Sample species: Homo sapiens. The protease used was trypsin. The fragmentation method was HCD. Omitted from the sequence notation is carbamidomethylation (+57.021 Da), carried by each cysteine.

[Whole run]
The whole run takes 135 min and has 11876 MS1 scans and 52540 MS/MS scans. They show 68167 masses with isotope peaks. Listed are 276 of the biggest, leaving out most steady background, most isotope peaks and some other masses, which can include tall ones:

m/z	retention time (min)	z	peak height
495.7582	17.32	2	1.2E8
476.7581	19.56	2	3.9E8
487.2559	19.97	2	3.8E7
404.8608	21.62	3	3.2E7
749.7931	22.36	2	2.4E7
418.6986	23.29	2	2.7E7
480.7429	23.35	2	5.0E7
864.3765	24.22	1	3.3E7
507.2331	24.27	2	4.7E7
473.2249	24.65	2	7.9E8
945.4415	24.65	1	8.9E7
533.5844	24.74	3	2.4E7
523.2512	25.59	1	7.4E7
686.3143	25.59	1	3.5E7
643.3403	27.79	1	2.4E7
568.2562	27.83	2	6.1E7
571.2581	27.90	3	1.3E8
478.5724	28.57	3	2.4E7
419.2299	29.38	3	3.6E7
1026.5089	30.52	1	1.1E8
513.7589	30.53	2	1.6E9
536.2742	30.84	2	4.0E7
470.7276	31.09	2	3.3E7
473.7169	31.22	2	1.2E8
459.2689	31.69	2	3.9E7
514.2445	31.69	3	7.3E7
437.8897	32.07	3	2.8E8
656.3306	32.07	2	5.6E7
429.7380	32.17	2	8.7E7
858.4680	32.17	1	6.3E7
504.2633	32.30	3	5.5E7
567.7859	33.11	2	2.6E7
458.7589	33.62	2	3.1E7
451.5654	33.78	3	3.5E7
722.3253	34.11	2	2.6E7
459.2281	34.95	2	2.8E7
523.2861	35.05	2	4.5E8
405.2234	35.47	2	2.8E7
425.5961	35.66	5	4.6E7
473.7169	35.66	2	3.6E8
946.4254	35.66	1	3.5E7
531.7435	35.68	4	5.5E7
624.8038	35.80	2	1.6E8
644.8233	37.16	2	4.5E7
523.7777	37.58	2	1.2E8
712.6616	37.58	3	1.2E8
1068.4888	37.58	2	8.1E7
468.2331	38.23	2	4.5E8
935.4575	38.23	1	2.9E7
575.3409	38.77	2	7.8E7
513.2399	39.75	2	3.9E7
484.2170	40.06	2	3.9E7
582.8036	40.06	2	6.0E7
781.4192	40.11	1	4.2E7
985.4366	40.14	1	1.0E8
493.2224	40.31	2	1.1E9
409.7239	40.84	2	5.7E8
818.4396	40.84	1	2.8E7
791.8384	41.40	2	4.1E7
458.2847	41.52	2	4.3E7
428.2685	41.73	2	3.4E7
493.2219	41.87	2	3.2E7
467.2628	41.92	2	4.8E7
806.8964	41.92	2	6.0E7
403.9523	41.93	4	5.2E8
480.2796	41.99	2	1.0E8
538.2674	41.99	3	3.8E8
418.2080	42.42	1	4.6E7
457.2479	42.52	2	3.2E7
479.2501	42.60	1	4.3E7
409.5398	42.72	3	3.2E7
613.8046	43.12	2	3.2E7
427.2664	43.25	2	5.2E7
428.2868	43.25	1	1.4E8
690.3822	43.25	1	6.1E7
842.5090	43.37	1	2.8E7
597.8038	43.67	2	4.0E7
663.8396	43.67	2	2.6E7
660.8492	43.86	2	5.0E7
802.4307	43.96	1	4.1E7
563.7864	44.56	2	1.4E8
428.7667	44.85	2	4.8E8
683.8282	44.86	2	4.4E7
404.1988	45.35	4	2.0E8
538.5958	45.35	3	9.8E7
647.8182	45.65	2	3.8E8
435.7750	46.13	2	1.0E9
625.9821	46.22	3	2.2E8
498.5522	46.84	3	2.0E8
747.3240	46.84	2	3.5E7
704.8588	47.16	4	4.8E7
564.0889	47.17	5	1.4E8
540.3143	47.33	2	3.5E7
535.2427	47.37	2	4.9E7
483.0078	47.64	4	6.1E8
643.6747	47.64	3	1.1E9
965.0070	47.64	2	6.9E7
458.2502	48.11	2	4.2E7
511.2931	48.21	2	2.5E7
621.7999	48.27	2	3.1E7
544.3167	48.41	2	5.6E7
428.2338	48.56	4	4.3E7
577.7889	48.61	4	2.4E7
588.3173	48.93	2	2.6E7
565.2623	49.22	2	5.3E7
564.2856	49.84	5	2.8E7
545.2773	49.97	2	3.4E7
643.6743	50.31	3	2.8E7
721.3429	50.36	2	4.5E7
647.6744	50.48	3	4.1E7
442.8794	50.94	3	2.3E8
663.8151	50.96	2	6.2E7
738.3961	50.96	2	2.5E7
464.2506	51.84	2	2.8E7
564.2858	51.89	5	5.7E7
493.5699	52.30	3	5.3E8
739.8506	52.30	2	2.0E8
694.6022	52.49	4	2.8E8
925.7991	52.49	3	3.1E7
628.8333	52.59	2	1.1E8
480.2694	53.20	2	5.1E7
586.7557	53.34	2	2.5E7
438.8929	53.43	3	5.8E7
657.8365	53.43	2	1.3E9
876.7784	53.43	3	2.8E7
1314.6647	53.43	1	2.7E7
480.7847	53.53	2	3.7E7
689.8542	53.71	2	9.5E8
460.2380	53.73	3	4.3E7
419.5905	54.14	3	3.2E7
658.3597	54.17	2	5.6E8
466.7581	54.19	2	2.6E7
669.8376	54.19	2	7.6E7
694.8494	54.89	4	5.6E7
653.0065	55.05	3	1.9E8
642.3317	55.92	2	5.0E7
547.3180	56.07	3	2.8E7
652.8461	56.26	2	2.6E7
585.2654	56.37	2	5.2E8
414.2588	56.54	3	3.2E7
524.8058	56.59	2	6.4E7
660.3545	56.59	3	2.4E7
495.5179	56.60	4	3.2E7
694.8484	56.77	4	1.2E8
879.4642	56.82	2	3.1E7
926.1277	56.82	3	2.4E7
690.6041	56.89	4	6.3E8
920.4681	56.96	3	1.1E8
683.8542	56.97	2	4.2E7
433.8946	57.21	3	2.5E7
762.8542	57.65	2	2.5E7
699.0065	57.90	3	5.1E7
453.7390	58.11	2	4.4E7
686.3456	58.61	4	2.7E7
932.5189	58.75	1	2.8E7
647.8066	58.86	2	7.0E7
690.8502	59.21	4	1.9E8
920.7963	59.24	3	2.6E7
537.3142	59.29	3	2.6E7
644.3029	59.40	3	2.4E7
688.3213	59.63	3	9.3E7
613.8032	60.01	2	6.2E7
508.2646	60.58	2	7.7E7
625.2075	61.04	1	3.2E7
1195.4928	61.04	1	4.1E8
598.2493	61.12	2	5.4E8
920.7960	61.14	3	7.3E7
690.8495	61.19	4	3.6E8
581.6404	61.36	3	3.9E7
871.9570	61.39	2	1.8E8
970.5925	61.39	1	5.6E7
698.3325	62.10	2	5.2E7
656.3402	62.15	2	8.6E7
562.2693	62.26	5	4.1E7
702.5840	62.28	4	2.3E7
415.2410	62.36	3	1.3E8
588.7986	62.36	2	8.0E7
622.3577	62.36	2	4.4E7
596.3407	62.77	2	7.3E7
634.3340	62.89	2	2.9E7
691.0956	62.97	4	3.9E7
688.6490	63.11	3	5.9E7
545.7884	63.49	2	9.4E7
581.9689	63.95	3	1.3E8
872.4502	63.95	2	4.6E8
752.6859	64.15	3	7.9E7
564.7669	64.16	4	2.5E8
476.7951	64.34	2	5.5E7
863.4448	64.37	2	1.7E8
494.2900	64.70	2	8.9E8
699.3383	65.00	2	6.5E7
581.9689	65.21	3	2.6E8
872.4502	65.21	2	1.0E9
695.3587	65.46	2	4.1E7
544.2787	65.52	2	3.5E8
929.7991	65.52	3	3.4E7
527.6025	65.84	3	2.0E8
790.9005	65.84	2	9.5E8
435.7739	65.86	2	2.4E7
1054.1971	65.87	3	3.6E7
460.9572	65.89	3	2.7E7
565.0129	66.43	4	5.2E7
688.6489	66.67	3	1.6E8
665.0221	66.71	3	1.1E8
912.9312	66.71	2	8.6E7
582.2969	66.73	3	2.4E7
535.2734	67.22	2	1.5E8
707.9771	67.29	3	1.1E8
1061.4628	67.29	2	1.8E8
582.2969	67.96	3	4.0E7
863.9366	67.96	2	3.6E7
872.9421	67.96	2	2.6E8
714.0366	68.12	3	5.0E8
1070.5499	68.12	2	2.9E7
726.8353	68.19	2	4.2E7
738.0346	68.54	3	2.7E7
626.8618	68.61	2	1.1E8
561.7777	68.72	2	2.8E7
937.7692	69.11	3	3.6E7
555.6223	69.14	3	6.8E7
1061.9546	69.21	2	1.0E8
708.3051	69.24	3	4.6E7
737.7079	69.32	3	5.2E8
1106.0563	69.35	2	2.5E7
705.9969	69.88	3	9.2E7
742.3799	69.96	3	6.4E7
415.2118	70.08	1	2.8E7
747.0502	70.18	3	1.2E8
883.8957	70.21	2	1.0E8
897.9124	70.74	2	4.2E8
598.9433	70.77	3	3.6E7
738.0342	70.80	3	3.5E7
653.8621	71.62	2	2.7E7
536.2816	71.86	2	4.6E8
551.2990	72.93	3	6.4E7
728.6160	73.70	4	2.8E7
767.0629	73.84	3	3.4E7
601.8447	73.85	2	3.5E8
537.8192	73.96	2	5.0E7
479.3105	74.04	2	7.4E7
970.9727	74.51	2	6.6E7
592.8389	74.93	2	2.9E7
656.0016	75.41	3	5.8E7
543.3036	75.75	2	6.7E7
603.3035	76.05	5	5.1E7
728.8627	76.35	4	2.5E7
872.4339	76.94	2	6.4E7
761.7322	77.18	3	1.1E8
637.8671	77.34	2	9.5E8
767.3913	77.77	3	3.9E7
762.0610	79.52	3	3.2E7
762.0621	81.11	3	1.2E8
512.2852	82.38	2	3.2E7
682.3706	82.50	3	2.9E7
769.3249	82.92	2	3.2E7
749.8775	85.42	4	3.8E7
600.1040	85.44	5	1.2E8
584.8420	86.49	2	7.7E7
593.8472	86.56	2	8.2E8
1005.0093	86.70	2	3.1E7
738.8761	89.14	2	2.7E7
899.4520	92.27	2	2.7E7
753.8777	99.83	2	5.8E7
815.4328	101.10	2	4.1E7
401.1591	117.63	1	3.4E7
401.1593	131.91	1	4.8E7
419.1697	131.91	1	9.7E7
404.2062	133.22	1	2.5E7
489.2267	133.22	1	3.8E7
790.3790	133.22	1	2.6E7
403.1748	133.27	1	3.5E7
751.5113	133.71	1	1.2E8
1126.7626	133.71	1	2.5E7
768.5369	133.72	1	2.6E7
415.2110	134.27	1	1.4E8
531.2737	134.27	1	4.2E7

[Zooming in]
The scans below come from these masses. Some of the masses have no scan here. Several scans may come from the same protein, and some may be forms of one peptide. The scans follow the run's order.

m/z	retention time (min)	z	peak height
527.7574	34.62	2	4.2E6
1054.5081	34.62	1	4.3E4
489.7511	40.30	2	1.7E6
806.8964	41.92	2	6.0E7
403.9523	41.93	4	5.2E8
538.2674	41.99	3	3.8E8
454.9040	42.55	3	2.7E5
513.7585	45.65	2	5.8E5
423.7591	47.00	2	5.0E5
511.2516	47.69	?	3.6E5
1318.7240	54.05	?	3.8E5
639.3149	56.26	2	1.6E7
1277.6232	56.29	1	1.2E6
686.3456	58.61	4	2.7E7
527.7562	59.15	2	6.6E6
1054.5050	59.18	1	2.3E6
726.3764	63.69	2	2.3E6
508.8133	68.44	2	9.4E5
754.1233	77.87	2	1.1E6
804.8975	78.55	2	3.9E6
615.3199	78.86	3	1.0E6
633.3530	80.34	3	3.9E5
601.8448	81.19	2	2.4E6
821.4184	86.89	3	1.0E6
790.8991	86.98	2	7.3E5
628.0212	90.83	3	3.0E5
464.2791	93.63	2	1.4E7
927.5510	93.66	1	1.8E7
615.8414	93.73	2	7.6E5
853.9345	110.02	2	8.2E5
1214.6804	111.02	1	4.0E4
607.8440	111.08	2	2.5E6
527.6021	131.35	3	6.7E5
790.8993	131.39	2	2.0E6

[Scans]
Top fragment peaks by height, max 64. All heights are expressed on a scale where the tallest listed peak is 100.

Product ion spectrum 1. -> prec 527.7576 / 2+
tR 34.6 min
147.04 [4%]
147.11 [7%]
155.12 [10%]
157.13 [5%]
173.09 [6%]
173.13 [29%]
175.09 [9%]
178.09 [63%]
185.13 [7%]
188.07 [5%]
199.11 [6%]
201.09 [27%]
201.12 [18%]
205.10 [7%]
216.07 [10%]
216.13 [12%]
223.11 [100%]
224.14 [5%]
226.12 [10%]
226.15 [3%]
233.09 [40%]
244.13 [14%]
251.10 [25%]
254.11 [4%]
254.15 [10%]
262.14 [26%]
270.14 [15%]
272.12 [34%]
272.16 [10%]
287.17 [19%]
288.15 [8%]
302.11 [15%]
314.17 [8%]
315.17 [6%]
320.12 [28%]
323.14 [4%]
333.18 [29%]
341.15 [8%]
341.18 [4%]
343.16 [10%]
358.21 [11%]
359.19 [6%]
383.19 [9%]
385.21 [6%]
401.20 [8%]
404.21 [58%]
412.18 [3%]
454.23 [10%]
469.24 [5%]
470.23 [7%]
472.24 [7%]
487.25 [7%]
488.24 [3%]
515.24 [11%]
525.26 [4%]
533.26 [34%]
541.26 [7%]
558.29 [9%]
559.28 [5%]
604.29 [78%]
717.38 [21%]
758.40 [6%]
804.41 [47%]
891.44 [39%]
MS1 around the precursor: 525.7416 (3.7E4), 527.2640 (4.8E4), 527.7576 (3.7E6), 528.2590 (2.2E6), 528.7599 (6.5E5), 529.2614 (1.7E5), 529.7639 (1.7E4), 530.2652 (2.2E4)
Best match: YSSLAEAAS(+27.99)K [90%]
Source protein: Carbonic anhydrase 1 (CA1, P00915)
Annotated peaks: y1 147.11 | y2 262.14 | y3 333.18 | y4 404.21 | y5 533.26 | y6 604.29 | y7 717.38 | y7^2 359.19 | y8 804.41 | y9 891.44 | b2 251.10 | y2-H2O 244.13 | y3-H2O 315.17 | y5-H2O 515.24 | b2-H2O 233.09 | b3-H2O 320.12 | a2 223.11 | internal LA-CO 157.13 | internal AE-CO 173.09 | internal SL-CO 173.13 | internal LA 185.13 | internal AE 201.09 | internal SL 201.12 | internal AEA-H2O 254.11 | internal SLA-H2O 254.15 | internal AEA 272.12 | internal SLA 272.16 | internal LAE 314.17 | internal AEAA 343.16 | internal LAEA 385.21 | internal SLAE 401.20

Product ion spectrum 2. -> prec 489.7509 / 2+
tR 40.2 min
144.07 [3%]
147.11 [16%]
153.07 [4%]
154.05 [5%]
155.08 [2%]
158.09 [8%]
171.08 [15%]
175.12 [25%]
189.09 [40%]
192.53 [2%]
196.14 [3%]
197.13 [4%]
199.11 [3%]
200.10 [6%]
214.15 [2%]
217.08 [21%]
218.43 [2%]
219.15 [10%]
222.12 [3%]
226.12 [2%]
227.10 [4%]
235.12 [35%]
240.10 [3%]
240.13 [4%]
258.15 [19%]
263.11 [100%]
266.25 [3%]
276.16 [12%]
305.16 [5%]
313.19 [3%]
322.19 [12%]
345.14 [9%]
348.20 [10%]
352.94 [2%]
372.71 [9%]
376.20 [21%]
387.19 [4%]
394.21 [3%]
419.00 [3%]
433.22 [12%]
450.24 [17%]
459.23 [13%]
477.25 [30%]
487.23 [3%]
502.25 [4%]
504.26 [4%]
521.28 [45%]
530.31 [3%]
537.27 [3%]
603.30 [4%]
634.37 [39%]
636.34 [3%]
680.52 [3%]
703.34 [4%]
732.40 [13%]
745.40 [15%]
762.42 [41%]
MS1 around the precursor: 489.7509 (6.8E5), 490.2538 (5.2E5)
Best match: SEQLAQFR [90%]
Source protein: Carbonic anhydrase 1 (CA1, P00915)
Annotated peaks: y1 175.12 | y2 322.19 | y3 450.24 | y4 521.28 | y5 634.37 | y6 762.42 | b2 217.08 | b3 345.14 | y1-NH3 158.09 | y2-NH3 305.16 | y3-NH3 433.22 | y4-NH3 504.26 | y6-NH3 745.40 | a2 189.09 | internal AQ 200.10 | internal QLA 313.19

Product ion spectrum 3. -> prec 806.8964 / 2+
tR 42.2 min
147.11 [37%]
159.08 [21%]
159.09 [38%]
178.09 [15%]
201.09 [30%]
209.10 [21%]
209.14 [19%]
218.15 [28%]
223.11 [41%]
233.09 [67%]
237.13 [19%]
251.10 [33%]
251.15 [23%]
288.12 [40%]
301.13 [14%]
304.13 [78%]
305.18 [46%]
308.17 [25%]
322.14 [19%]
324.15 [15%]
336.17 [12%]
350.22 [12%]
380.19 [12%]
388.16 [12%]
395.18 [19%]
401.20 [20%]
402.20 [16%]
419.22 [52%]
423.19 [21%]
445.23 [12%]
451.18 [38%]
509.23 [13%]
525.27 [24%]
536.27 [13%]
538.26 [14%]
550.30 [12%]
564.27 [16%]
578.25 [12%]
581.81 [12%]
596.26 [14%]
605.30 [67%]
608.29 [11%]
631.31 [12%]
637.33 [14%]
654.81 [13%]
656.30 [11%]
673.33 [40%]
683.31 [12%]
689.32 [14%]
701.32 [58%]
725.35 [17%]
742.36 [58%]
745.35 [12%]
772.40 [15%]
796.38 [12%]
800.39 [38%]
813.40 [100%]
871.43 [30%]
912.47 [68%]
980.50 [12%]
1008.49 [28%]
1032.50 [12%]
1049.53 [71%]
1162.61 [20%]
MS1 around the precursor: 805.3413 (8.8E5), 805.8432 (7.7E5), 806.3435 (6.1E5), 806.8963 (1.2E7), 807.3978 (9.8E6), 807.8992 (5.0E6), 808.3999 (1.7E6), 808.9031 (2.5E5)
Best match: YSAELHVAHWNSAK [99%]
Source protein: Carbonic anhydrase 1 (CA1, P00915)
Annotated peaks: y1 147.11 | y2 218.15 | y3 305.18 | y4 419.22 | y5 605.30 | y6 742.36 | y7 813.40 | y8 912.47 | y9 1049.53 | y9^2 525.27 | y10 1162.61 | y10^2 581.81 | b2 251.10 | b3 322.14 | b4 451.18 | b5 564.27 | b6 701.32 | b7 800.39 | b8 871.43 | b9 1008.49 | b11^2 654.81 | y4-NH3 402.20 | y7-NH3 796.38 | y9-NH3 1032.50 | y11-H2O^2 637.33 | y12-NH3^2 673.33 | b2-H2O 233.09 | b3-H2O 304.13 | b6-H2O 683.31 | b12-H2O^2 689.32 | a2 223.11 | a4 423.19 | a5 536.27 | a7 772.40 | a9 980.50 | internal SA 159.08 | internal AE 201.09 | internal AH 209.10 | internal HV-CO 209.14 | internal HV 237.13 | internal LH 251.15 | internal SAE 288.12 | internal WN 301.13 | internal HVA 308.17 | internal HW 324.15 | internal LHV 350.22 | internal ELH 380.19 | internal AHW 395.18 | internal SAEL 401.20 | internal HVAH 445.23 | internal AHWN 509.23 | immonium W 159.09

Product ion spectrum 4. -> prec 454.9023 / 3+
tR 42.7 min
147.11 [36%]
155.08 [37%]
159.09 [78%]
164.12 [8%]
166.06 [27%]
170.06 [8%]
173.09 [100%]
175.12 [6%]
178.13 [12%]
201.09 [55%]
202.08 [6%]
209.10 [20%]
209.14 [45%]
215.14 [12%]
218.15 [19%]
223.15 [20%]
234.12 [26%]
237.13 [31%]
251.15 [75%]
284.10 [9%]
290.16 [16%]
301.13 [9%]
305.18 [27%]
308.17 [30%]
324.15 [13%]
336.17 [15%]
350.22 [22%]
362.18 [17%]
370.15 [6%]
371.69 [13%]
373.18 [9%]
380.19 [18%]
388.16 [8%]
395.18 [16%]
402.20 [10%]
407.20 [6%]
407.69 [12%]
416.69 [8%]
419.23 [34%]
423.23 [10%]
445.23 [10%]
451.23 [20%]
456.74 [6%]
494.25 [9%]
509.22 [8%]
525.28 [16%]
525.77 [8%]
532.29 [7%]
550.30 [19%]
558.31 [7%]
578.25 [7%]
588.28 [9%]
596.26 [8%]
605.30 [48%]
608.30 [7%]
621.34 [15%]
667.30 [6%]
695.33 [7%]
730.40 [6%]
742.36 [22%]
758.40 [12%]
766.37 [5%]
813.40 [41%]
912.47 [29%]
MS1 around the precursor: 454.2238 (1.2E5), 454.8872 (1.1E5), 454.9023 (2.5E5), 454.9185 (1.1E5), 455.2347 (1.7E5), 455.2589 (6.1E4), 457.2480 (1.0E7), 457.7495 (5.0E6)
Against scan 3, this peptide measures about 250.09 Da lighter. Shared peaks include scan 3's y1, y2, y3, y4, y5, y6, y7 and y8. Shifted by that mass: scan 3's b4 to 201.09 (b2 here), b6 to 451.23 (b4 here), b7 to 550.30 (b5 here), b8 to 621.34 (b6 here), b9 to 758.40 (b7 here).
Best match: AELHVAHWNSAK [99%]
Source protein: Carbonic anhydrase 1 (CA1, P00915)
Annotated peaks: y1 147.11 | y2 218.15 | y3 305.18 | y4 419.23 | y5 605.30 | y6 742.36 | y6^2 371.69 | y7 813.40 | y7^2 407.20 | y8 912.47 | y8^2 456.74 | b2 201.09 | b4 451.23 | b5 550.30 | b6 621.34 | b7 758.40 | y4-NH3 402.20 | y5-NH3 588.28 | b5-H2O 532.29 | a2 173.09 | a4 423.23 | a7 730.40 | internal NS 202.08 | internal AH 209.10 | internal HV-CO 209.14 | internal LH-CO 223.15 | internal HV 237.13 | internal LH 251.15 | internal WN 301.13 | internal HVA 308.17 | internal HW 324.15 | internal LHV 350.22 | internal ELH-H2O 362.18 | internal WNS-H2O 370.15 | internal ELH 380.19 | internal WNS 388.16 | internal AHW 395.18 | internal HVAH 445.23 | internal VAHW 494.25 | immonium W 159.09

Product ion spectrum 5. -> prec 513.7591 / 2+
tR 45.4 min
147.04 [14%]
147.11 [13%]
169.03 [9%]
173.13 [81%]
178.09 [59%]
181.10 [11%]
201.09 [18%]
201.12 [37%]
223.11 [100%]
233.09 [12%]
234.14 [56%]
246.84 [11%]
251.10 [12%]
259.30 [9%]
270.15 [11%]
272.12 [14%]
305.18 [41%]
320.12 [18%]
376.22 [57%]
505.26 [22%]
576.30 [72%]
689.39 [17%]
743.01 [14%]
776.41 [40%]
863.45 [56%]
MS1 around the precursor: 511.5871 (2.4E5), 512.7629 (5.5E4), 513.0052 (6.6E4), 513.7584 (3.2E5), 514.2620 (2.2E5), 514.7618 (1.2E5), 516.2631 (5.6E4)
Against scan 1, this peptide measures about 28.00 Da lighter. The peaks in common include scan 1's b2 and y1. Shifted by that mass: that scan's y2 to 234.14, y3 to 305.18, y4 to 376.22, y5 to 505.26, y6 to 576.30.
Best match: YSSLAEAASK [99%]
Source protein: Carbonic anhydrase 1 (CA1, P00915)
Annotated peaks: y1 147.11 | y2 234.14 | y3 305.18 | y4 376.22 | y5 505.26 | y6 576.30 | y7 689.39 | y8 776.41 | y9 863.45 | b2 251.10 | b2-H2O 233.09 | b3-H2O 320.12 | a2 223.11 | internal SL-CO 173.13 | internal AE 201.09 | internal SL 201.12 | internal AEA 272.12

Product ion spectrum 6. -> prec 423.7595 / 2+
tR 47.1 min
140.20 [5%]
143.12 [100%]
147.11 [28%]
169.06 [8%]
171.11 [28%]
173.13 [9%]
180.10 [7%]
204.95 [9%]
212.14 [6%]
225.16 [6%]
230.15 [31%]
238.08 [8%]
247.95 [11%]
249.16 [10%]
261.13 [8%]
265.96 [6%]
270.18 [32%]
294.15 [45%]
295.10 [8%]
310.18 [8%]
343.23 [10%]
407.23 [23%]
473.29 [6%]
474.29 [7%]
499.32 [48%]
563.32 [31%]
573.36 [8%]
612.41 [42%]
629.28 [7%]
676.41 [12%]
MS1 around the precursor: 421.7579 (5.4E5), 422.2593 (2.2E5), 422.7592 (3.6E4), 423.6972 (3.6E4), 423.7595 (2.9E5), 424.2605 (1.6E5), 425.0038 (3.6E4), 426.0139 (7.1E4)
Best match: AVIGVLM(+15.99)K [99%]
Source protein: Carbonic anhydrase 1 (CA1, P00915)
Annotated peaks: y1 147.11 | y2 294.15 | y3 407.23 | y5 563.32 | y6 676.41 | b2 171.11 | y2-CH4SO 230.15 | y3-CH4SO 343.23 | y5-CH4SO 499.32 | y6-CH4SO 612.41 | a2 143.12 | internal LM(+15.99) 261.13 | internal VIG 270.18

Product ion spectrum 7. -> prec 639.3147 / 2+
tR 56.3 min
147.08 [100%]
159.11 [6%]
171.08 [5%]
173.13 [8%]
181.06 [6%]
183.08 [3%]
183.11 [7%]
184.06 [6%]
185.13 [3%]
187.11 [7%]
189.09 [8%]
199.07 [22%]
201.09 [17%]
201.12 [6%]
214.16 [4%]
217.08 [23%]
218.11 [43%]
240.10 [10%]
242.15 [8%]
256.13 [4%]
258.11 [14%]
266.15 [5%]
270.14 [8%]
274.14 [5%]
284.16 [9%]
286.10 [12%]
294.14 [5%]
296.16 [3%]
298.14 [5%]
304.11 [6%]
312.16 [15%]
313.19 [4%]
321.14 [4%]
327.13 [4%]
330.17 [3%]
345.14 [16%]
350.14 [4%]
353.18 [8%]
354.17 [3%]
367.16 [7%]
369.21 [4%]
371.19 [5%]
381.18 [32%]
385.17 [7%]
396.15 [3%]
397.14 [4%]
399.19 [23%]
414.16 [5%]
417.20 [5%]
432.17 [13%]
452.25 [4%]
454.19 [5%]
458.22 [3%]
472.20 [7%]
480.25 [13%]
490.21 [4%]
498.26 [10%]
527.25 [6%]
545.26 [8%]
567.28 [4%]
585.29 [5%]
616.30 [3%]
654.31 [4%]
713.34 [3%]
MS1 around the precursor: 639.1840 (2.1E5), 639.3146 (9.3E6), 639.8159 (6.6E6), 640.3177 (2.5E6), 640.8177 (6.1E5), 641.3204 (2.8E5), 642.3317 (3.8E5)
Best match: ESISVSSEQLAQ [85%]
Source protein: Carbonic anhydrase 1 (CA1, P00915)
Annotated peaks: y1 147.08 | y2 218.11 | b2 217.08 | b3 330.17 | b4 417.20 | y2-NH3 201.09 | y3-H2O 313.19 | b2-H2O 199.07 | b3-H2O 312.16 | b4-H2O 399.19 | b5-H2O 498.26 | b6-H2O 585.29 | a2 189.09 | internal SV-CO 159.11 | internal SI-CO 173.13 | internal SI-H2O 183.11 | internal LA 185.13 | internal SV 187.11 | internal SI 201.12 | internal QL-CO 214.16 | internal EQ-H2O 240.10 | internal QL 242.15 | internal SVS-H2O 256.13 | internal EQ 258.11 | internal SVS 274.14 | internal SSE-H2O 286.10 | internal SSE 304.11 | internal SEQ-H2O 327.13 | internal SEQ 345.14 | internal EQL-H2O 353.18 | internal EQL 371.19 | internal SSEQ 432.17 | internal SEQL 458.22

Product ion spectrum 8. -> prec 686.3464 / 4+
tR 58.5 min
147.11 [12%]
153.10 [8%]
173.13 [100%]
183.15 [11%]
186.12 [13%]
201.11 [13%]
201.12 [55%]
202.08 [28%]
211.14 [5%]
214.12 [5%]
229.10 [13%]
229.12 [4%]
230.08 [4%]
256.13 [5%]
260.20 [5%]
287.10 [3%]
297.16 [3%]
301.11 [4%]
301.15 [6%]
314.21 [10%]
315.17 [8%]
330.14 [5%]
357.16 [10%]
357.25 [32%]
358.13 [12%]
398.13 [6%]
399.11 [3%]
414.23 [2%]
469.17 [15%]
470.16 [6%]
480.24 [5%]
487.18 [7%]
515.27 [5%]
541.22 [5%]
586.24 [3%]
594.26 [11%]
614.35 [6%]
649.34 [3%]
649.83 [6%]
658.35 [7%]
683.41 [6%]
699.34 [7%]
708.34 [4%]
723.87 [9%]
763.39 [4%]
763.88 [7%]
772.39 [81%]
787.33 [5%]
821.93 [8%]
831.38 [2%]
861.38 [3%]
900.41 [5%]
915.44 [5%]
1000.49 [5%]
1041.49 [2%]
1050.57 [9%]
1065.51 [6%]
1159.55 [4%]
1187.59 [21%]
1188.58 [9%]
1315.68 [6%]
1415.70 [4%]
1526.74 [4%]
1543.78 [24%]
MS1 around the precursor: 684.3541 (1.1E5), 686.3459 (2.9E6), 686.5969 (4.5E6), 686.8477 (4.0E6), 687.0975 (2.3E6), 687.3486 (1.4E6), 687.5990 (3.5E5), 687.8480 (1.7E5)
Best match: SLLSNVEGDNAVPMQHN(-17.03)NRPTQPLK [35%] / SLLSNVEGDNAVPMQHNN(-17.03)RPTQPLK [35%]
Source protein: Carbonic anhydrase 1 (CA1, P00915), if the peptide is right
Annotated peaks, taking the likeliest candidate: y1 147.11 | y2 260.20 | y3 357.25 | y6 683.41 | y9 1050.57 | y11 1315.68 | y11^2 658.35 | y12^2 723.87 | y13 1543.78 | y13^2 772.39 | y14^2 821.93 | y18^2 1000.49 | b2 201.12 | b3 314.21 | b6 614.35 | b9 915.44 | y11-H2O^2 649.34 | y11-NH3^2 649.83 | y13-H2O^2 763.39 | y13-NH3^2 763.88 | a2 173.13 | internal PL-CO 183.15 | internal NV-CO 186.12 | internal PM-CO 201.11 | internal SN 202.08 | internal PL 211.14 | internal NV 214.12 | internal PM 229.10 | internal VE 229.12 | internal DN 230.08 | internal GDN 287.10 | internal LSN-H2O 297.16 | internal DNA 301.11 | internal SNV 301.15 | internal LSN 315.17 | internal PMQ 357.16 | internal LSNV 414.23

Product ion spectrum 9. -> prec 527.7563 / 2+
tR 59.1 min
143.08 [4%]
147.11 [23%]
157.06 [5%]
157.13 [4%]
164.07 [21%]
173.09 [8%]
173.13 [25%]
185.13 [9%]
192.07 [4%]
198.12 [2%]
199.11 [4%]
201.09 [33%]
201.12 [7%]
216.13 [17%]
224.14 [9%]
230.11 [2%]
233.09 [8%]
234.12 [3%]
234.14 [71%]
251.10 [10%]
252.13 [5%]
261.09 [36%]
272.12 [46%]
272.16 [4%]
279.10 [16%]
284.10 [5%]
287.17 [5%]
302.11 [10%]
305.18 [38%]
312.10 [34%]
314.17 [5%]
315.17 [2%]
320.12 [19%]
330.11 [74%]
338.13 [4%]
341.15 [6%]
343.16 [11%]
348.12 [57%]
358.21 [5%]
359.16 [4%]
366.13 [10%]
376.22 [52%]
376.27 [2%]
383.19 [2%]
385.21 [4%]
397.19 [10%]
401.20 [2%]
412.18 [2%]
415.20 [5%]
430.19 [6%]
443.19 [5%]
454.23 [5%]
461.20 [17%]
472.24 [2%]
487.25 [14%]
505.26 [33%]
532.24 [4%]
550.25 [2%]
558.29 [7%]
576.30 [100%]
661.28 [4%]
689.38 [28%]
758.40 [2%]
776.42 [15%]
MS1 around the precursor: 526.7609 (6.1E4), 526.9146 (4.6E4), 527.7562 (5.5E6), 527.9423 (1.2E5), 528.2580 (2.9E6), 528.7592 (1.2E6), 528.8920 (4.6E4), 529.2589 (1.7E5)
Compared with scan 5, the neutral mass is about 27.99 Da heavier. Recurring here: scan 5's y1, y2, y3, y4, y5, y6, y7 and y8. Moved by the same mass: scan 5's b2 to 279.10.
Best match: (+27.99)-YSSLAEAASK [90%]
Source protein: Carbonic anhydrase 1 (CA1, P00915)
Annotated peaks: y1 147.11 | y2 234.14 | y3 305.18 | y4 376.22 | y5 505.26 | y6 576.30 | y7 689.38 | y8 776.42 | b1 192.07 | b2 279.10 | b3 366.13 | b5 550.25 | y2-H2O 216.13 | y3-H2O 287.17 | y4-H2O 358.21 | y5-H2O 487.25 | y6-H2O 558.29 | y8-H2O 758.40 | b2-H2O 261.09 | b3-H2O 348.12 | b4-H2O 461.20 | b5-H2O 532.24 | b6-H2O 661.28 | a1 164.07 | a2 251.10 | a3 338.13 | internal AA 143.08 | internal LA-CO 157.13 | internal AE-CO 173.09 | internal SL-CO 173.13 | internal LA 185.13 | internal AE 201.09 | internal SL 201.12 | internal AAS 230.11 | internal AEA 272.12 | internal LAE 314.17 | internal AEAA 343.16 | internal EAAS 359.16 | internal LAEA 385.21 | internal SLAE 401.20

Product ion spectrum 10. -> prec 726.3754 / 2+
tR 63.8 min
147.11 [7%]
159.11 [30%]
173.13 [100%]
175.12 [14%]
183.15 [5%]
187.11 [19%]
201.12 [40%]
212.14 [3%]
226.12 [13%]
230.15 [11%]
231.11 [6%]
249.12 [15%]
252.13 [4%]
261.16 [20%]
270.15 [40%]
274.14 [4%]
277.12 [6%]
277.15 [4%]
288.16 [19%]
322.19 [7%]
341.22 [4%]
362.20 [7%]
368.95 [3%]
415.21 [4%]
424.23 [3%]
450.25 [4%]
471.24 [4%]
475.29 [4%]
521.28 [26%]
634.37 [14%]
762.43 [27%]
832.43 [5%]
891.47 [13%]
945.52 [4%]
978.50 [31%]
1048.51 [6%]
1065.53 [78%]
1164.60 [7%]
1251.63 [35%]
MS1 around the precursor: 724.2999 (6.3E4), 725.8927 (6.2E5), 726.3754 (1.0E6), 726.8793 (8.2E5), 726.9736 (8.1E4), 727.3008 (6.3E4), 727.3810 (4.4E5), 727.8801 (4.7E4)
Compared with scan 2, this peptide measures about 473.25 Da heavier. Recurring here: scan 2's y1, y2, y3, y4, y5 and y6.
Best match: SISVSSEQLAQFR [99%]
Source protein: Carbonic anhydrase 1 (CA1, P00915)
Annotated peaks: y1 175.12 | y2 322.19 | y3 450.25 | y4 521.28 | y5 634.37 | y6 762.43 | y7 891.47 | y8 978.50 | y9 1065.53 | y10 1164.60 | y11 1251.63 | b2 201.12 | b3 288.16 | y9-NH3 1048.51 | b3-H2O 270.15 | a2 173.13 | internal SV-CO 159.11 | internal SV 187.11 | internal SVS 274.14

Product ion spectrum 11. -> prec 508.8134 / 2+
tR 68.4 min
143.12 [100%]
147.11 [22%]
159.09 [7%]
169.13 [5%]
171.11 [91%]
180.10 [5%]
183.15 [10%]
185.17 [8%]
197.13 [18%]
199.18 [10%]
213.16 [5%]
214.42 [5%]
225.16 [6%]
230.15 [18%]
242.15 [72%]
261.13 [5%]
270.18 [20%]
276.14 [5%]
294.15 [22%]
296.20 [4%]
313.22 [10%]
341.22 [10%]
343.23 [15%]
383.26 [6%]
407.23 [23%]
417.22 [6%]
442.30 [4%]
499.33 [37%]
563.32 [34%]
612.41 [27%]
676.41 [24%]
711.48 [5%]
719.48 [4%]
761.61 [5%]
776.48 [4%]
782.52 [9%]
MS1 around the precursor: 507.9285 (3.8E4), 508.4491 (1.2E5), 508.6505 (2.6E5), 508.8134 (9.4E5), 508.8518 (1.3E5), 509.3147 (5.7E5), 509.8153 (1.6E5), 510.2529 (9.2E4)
Relative to scan 6, this peptide measures about 170.11 Da heavier. Shared peaks include that scan's y1, y2, y3, y5 and y6. Moved by the same mass: scan 6's b2 to 341.22 (b4 here).
Best match: GLAVIGVLM(+15.99)K [99%]
Source protein: Carbonic anhydrase 1 (CA1, P00915)
Annotated peaks: y1 147.11 | y2 294.15 | y3 407.23 | y5 563.32 | y6 676.41 | b2 171.11 | b3 242.15 | b4 341.22 | y2-CH4SO 230.15 | y2-H2O 276.14 | y3-CH4SO 343.23 | y4-CH4SO 442.30 | y5-CH4SO 499.33 | y6-CH4SO 612.41 | y7-CH4SO 711.48 | y8-CH4SO 782.52 | a2 143.12 | a4 313.22 | internal VI-CO 185.17 | internal VI 213.16 | internal LM(+15.99) 261.13 | internal VIG 270.18 | internal GVLM(+15.99) 417.22

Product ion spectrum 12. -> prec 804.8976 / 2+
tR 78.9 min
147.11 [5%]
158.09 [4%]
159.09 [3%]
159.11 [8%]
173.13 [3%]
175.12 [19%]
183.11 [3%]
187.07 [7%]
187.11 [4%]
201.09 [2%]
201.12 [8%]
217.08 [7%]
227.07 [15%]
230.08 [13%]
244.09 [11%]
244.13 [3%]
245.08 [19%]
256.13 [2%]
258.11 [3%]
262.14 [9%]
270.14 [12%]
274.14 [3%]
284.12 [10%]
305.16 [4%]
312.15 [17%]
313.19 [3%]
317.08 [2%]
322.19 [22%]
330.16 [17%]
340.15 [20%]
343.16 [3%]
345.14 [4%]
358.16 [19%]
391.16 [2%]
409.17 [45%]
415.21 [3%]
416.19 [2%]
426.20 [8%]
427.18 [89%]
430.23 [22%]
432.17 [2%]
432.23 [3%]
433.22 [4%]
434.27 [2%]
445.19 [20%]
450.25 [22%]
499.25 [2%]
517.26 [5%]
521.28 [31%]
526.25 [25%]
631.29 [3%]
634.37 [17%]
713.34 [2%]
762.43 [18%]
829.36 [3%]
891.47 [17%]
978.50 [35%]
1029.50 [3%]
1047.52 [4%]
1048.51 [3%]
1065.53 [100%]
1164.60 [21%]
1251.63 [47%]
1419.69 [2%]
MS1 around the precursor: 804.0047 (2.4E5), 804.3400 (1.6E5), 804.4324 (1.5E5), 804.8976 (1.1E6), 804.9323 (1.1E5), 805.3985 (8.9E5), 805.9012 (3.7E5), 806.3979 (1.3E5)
Compared with scan 10, this peptide measures about 157.04 Da heavier. Shared peaks include scan 10's y4, y5, y6, y7, y8, y9, y10 and y11. Shifted by that mass: scan 10's b2 to 358.16 (b3 here), b3 to 445.19 (b4 here).
Best match: (+27.99)-ESISVSSEQLAQFR [70%] / ES(+27.99)ISVSSEQLAQFR [15%]
Source protein: Carbonic anhydrase 1 (CA1, P00915)
Annotated peaks, taking the likeliest candidate: y1 175.12 | y2 322.19 | y3 450.25 | y4 521.28 | y5 634.37 | y6 762.43 | y7 891.47 | y8 978.50 | y9 1065.53 | y10 1164.60 | y11 1251.63 | b2 245.08 | b3 358.16 | b4 445.19 | b6 631.29 | y1-NH3 158.09 | y2-NH3 305.16 | y3-NH3 433.22 | y9-H2O 1047.52 | y9-NH3 1048.51 | b2-H2O 227.07 | b3-H2O 340.15 | b4-H2O 427.18 | b5-H2O 526.25 | b8-H2O 829.36 | a2 217.08 | a3 330.16 | internal SV-CO 159.11 | internal SI-CO 173.13 | internal SI-H2O 183.11 | internal SV 187.11 | internal SI 201.12 | internal SVS-H2O 256.13 | internal EQ 258.11 | internal SVS 274.14 | internal QLA 313.19 | internal SEQ 345.14 | internal SSEQ 432.17

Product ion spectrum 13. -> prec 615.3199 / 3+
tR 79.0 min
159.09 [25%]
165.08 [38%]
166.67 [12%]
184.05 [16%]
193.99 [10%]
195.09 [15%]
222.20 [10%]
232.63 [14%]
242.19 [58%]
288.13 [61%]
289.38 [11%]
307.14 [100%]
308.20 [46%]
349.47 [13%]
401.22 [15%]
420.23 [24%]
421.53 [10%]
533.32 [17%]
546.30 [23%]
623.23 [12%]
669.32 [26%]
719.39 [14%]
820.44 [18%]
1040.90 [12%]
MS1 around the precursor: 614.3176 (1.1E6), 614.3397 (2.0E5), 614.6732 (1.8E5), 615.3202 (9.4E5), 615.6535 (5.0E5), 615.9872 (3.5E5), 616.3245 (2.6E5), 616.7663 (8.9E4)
Best match: THPPLYESVTWIICK [90%]
Source protein: Carbonic anhydrase 1 (CA1, P00915)
Annotated peaks: y2 307.14 | y3 420.23 | y4 533.32 | y5 719.39 | y6 820.44 | b5 546.30 | internal PPL 308.20 | internal TWI 401.22 | immonium W 159.09

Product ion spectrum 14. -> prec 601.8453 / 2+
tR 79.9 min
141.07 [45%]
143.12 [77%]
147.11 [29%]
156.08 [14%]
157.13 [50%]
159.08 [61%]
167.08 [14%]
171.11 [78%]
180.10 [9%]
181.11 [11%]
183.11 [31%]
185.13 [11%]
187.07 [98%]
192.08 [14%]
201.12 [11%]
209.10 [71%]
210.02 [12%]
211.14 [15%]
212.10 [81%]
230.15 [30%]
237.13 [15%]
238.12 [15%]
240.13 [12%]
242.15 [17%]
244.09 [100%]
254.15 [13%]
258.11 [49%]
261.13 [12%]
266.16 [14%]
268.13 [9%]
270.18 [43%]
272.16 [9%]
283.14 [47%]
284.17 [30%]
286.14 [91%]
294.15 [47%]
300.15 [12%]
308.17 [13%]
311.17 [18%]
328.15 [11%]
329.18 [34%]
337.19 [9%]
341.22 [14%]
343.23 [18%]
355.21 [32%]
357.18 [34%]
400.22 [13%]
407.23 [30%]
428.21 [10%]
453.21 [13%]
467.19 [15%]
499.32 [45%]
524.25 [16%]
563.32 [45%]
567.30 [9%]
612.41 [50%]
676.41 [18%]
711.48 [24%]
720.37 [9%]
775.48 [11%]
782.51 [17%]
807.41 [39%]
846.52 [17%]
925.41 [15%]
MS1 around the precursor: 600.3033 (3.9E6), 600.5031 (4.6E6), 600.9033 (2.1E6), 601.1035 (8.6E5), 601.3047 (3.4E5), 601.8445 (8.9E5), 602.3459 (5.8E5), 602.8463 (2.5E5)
Against scan 11, the neutral mass is about 186.06 Da heavier. Recurring here: scan 11's y1, y2, y3, y5 and y6. Shifted by that mass: scan 11's b2 to 357.18 (b4 here), b3 to 428.21 (b5 here).
Best match: ADGLAVIGVLM(+15.99)K [99%]
Source protein: Carbonic anhydrase 1 (CA1, P00915)
Annotated peaks: y1 147.11 | y2 294.15 | y3 407.23 | y5 563.32 | y6 676.41 | y7 775.48 | y8 846.52 | b2 187.07 | b3 244.09 | b4 357.18 | b5 428.21 | y2-CH4SO 230.15 | y3-CH4SO 343.23 | y5-CH4SO 499.32 | y6-CH4SO 612.41 | y7-CH4SO 711.48 | y8-CH4SO 782.51 | a2 159.08 | a4 329.18 | a5 400.22 | internal GLA 242.15 | internal VIG 270.18 | internal DGL 286.14 | internal GLAV 341.22

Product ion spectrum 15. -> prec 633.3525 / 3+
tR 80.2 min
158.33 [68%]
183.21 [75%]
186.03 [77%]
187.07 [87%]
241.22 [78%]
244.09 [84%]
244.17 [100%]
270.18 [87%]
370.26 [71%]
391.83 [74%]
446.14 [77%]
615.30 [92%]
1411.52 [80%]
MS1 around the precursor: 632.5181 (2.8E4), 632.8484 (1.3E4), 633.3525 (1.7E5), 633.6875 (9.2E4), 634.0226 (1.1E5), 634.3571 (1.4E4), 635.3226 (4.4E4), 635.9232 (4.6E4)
Best match: ADGLAVIGVLM(+15.99)KVGEANPK [60%]
Source protein: Carbonic anhydrase 1 (CA1, P00915), if the peptide is right
Annotated peaks: y2 244.17 | y6 615.30 | b2 187.07 | b3 244.09 | internal VIG 270.18

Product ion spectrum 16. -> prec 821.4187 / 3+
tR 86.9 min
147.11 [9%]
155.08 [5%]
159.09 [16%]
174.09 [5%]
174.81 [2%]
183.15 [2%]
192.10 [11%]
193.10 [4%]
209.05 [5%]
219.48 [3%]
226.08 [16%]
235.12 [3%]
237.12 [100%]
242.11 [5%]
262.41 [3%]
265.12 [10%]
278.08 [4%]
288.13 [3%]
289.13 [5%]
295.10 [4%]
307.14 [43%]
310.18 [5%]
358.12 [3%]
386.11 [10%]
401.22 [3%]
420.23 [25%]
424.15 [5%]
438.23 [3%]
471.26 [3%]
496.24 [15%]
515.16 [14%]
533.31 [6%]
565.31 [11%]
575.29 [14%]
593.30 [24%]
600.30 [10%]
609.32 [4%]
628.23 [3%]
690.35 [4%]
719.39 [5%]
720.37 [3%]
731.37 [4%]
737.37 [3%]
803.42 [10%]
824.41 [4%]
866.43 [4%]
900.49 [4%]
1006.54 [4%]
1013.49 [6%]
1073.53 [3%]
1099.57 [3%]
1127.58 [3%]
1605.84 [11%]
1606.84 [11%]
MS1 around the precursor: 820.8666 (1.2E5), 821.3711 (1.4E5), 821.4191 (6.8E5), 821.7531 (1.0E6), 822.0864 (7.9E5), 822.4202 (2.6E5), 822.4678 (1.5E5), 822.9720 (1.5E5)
Compared with scan 13, this peptide measures about 618.30 Da heavier. Shared peaks include that scan's y2, y3, y4 and y5.
Best match: TYPGSLTHPPLYESVTWIICK [90%]
Source protein: Carbonic anhydrase 1 (CA1, P00915)
Annotated peaks: y1 147.11 | y2 307.14 | y3 420.23 | y4 533.31 | y5 719.39 | y8 1006.54 | y13 1605.84 | y13^2 803.42 | y19^2 1099.57 | b2 265.12 | y2-H2O 289.13 | a2 237.12 | internal PG 155.08 | internal HP 235.12 | internal PGS 242.11 | internal TW 288.13 | internal TWI 401.22 | internal PPLY 471.26 | internal PGSLTH 593.30 | internal PPLYE 600.30 | immonium W 159.09 | y13 isotope 1606.84

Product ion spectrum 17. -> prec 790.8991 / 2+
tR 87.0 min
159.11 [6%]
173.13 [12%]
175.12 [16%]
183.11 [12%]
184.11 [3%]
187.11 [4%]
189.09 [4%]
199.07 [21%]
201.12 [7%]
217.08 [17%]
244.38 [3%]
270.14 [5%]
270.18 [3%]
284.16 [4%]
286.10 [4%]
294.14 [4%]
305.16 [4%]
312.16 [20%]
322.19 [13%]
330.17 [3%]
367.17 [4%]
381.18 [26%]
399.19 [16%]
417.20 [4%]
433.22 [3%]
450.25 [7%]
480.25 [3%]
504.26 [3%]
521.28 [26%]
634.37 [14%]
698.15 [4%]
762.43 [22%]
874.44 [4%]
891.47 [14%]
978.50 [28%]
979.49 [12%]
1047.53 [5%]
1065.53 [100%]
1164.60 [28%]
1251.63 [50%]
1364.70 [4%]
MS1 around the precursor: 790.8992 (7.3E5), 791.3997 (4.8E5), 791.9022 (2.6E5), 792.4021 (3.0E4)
Relative to scan 10, this peptide measures about 129.05 Da heavier. The peaks in common include scan 10's y4, y5, y6, y7, y8, y9, y10 and y11. Moved by the same mass: scan 10's b2 to 330.17 (b3 here), b3 to 417.20 (b4 here).
Best match: ESISVSSEQLAQFR [99%]
Source protein: Carbonic anhydrase 1 (CA1, P00915)
Annotated peaks: y1 175.12 | y2 322.19 | y3 450.25 | y4 521.28 | y5 634.37 | y6 762.43 | y7 891.47 | y8 978.50 | y9 1065.53 | y10 1164.60 | y11 1251.63 | b2 217.08 | b3 330.17 | b4 417.20 | y2-NH3 305.16 | y3-NH3 433.22 | y4-NH3 504.26 | y7-NH3 874.44 | y9-H2O 1047.53 | b2-H2O 199.07 | b3-H2O 312.16 | b4-H2O 399.19 | a2 189.09 | internal SV-CO 159.11 | internal SI-CO 173.13 | internal SI-H2O 183.11 | internal SV 187.11 | internal SI 201.12

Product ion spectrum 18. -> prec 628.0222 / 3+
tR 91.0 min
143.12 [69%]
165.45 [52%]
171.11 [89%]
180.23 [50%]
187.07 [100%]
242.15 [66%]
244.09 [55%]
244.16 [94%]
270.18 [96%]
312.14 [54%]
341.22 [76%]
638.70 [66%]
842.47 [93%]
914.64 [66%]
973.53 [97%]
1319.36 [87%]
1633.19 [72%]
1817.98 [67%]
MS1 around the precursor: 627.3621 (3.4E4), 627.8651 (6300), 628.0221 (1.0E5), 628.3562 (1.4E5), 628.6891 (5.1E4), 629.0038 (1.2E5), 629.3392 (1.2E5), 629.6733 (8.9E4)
Against scan 14, the neutral mass is about 679.37 Da heavier. Shared peaks include that scan's b2 and b3. Moved by the same mass: that scan's y2 to 973.53 (y9 here).
Best match: ADGLAVIGVLMKVGEANPK [90%]
Source protein: Carbonic anhydrase 1 (CA1, P00915)
Annotated peaks: y2 244.16 | y8 842.47 | y9 973.53 | b2 187.07 | b3 244.09 | internal GLA 242.15 | internal VIG 270.18 | internal GLAV 341.22

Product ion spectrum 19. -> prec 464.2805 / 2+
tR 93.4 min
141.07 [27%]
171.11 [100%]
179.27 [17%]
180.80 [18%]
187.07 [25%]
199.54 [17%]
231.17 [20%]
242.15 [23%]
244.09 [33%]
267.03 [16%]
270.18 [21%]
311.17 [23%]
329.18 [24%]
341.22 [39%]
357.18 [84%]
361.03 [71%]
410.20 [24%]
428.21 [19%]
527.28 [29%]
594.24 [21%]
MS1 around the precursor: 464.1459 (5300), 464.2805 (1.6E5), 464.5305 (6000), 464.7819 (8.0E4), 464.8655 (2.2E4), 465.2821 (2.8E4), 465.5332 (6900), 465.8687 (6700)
Compared with scan 14, this peptide measures about 275.13 Da lighter. Shared peaks include that scan's b2, b3, b4 and b5.
Best match: ADGLAVIGVL [99%]
Source protein: Carbonic anhydrase 1 (CA1, P00915)
Annotated peaks: y2 231.17 | b2 187.07 | b3 244.09 | b4 357.18 | b5 428.21 | b6 527.28 | y3-H2O 270.18 | b5-H2O 410.20 | a4 329.18 | internal GLA 242.15 | internal GLAV 341.22

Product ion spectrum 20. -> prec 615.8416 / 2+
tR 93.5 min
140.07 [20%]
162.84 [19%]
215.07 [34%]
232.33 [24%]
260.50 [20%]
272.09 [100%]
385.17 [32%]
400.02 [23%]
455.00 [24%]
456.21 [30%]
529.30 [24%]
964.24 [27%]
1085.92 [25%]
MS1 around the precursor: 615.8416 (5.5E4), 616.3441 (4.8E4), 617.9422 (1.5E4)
Best match: (+27.99)-ADGLAVIGVLM(+15.99)K [40%]
Source protein: Carbonic anhydrase 1 (CA1, P00915), if the peptide is right
Annotated peaks: b2 215.07 | b3 272.09 | b4 385.17 | b5 456.21

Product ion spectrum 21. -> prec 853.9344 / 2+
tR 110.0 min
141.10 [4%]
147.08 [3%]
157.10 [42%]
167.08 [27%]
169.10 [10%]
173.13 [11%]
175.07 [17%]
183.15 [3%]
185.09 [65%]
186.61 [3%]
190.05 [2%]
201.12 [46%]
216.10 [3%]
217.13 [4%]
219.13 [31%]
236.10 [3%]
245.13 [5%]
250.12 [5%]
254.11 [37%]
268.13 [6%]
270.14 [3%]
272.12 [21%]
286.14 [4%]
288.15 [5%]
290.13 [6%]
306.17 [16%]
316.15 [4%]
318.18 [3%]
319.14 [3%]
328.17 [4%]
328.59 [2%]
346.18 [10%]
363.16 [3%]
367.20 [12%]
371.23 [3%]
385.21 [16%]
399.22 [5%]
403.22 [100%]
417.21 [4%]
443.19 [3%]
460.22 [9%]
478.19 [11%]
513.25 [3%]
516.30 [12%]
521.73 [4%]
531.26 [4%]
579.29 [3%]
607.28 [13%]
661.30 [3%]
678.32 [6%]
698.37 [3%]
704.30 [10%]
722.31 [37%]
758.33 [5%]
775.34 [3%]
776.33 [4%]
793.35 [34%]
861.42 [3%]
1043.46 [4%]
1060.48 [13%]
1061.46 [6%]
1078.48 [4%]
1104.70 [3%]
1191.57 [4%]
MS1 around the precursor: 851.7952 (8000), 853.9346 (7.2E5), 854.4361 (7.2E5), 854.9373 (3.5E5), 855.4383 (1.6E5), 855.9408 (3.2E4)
Best match: APFTNFDPSTLLPSSL [99%]
Source protein: Carbonic anhydrase 1 (CA1, P00915)
Annotated peaks: y2 219.13 | y3 306.17 | y4 403.22 | y5 516.30 | b2 169.10 | b4 417.21 | b5 531.26 | b6 678.32 | b7 793.35 | b10 1078.48 | b11 1191.57 | y2-H2O 201.12 | y3-H2O 288.15 | y4-H2O 385.21 | b5-H2O 513.25 | b7-H2O 775.34 | b7-NH3 776.33 | b10-H2O 1060.48 | b10-NH3 1061.46 | a2 141.10 | internal SS-CO 147.08 | internal PS-CO 157.10 | internal PS-H2O 167.08 | internal SS 175.07 | internal PS 185.09 | internal TN 216.10 | internal PF-CO 217.13 | internal PF 245.13 | internal PSS-H2O 254.11 | internal PST-H2O 268.13 | internal PSS 272.12 | internal PST 286.14 | internal PFT-H2O 328.17 | internal PFT 346.18 | internal FTN 363.16 | internal PSTL 399.22 | internal PFTN 460.22 | internal TNFD 478.19 | internal PFTNF 607.28 | internal PFTNFD 722.31

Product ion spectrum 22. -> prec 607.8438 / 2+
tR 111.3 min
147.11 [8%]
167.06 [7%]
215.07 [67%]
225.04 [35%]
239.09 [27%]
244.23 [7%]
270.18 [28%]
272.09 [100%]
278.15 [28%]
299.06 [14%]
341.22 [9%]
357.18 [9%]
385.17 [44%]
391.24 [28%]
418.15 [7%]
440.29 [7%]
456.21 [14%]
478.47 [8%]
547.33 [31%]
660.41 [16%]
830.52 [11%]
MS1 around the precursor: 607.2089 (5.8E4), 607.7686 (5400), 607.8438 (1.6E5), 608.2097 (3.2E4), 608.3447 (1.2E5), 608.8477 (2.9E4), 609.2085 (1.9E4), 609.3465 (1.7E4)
Best match: (+27.99)-ADGLAVIGVLMK [90%]
Source protein: Carbonic anhydrase 1 (CA1, P00915)
Annotated peaks: y1 147.11 | y2 278.15 | y3 391.24 | y5 547.33 | y6 660.41 | y8 830.52 | b2 215.07 | b3 272.09 | b4 385.17 | b5 456.21 | a4 357.18 | internal VIG 270.18 | internal GLAV 341.22

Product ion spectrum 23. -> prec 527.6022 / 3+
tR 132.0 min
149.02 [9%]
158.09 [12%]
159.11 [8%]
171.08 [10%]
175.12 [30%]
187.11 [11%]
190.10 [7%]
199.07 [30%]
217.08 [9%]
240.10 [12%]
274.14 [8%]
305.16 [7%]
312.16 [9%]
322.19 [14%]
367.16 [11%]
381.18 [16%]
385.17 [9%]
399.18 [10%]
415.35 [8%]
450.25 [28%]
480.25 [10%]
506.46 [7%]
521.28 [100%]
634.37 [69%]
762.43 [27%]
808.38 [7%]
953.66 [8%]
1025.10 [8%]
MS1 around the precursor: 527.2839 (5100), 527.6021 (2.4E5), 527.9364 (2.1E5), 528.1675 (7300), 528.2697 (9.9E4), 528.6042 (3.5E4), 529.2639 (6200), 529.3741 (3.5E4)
Same neutral mass as scan 17, at another charge, but 45 min later. Recurring here: that scan's b2, y1, y2, y3, y4, y5 and y6.
Best match: ESISVSSEQLAQFR [99%]
Source protein: Carbonic anhydrase 1 (CA1, P00915)
Annotated peaks: y1 175.12 | y2 322.19 | y3 450.25 | y4 521.28 | y5 634.37 | y6 762.43 | b2 217.08 | y1-NH3 158.09 | y2-NH3 305.16 | b2-H2O 199.07 | b3-H2O 312.16 | b4-H2O 399.18 | internal SV-CO 159.11 | internal SV 187.11 | internal SVS 274.14

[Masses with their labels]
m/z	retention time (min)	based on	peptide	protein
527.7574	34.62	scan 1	YSSLAEAAS(+27.99)K	CA1
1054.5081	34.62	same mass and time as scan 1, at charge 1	YSSLAEAAS(+27.99)K	CA1
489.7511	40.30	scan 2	SEQLAQFR	CA1
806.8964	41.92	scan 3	YSAELHVAHWNSAK	CA1
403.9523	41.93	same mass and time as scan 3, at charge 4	YSAELHVAHWNSAK	CA1
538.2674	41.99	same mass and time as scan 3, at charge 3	YSAELHVAHWNSAK	CA1
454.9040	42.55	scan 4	AELHVAHWNSAK	CA1
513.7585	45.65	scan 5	YSSLAEAASK	CA1
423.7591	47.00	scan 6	AVIGVLM(+15.99)K	CA1
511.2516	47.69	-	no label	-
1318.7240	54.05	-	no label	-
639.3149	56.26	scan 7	ESISVSSEQLAQ	CA1
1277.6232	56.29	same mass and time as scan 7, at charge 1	ESISVSSEQLAQ	CA1
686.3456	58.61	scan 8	SLLSNVEGDNAVPMQHN(-17.03)NRPTQPLK (only a guess)	CA1, if the peptide is right
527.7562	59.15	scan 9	(+27.99)-YSSLAEAASK	CA1
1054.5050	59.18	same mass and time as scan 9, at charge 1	(+27.99)-YSSLAEAASK	CA1
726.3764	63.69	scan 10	SISVSSEQLAQFR	CA1
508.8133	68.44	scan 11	GLAVIGVLM(+15.99)K	CA1
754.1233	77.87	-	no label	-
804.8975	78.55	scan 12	(+27.99)-ESISVSSEQLAQFR (site uncertain)	CA1
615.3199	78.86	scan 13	THPPLYESVTWIICK	CA1
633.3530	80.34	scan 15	ADGLAVIGVLM(+15.99)KVGEANPK (uncertain)	CA1, if the peptide is right
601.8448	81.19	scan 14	ADGLAVIGVLM(+15.99)K	CA1
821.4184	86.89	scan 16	TYPGSLTHPPLYESVTWIICK	CA1
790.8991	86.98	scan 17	ESISVSSEQLAQFR	CA1
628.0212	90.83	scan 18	ADGLAVIGVLMKVGEANPK	CA1
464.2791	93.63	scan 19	ADGLAVIGVL	CA1
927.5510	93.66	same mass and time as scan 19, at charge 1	ADGLAVIGVL	CA1
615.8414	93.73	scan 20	(+27.99)-ADGLAVIGVLM(+15.99)K (only a guess)	CA1, if the peptide is right
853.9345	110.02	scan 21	APFTNFDPSTLLPSSL	CA1
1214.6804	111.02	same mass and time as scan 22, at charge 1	(+27.99)-ADGLAVIGVLMK	CA1
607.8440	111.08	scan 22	(+27.99)-ADGLAVIGVLMK	CA1
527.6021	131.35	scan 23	ESISVSSEQLAQFR	CA1
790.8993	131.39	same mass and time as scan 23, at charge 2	ESISVSSEQLAQFR	CA1

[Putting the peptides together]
- Scans 1, 2, 3, 4, 5, 6, 7, 9, 10, 11, 12, 13, 14, 16, 17, 18, 19, 21, 22 and 23: 15 peptides of Carbonic anhydrase 1 (CA1, P00915). These scans cover residues 115-157, 175-190 and 194-228 of its 261 residues. Scans 8, 15 and 20 may belong here too.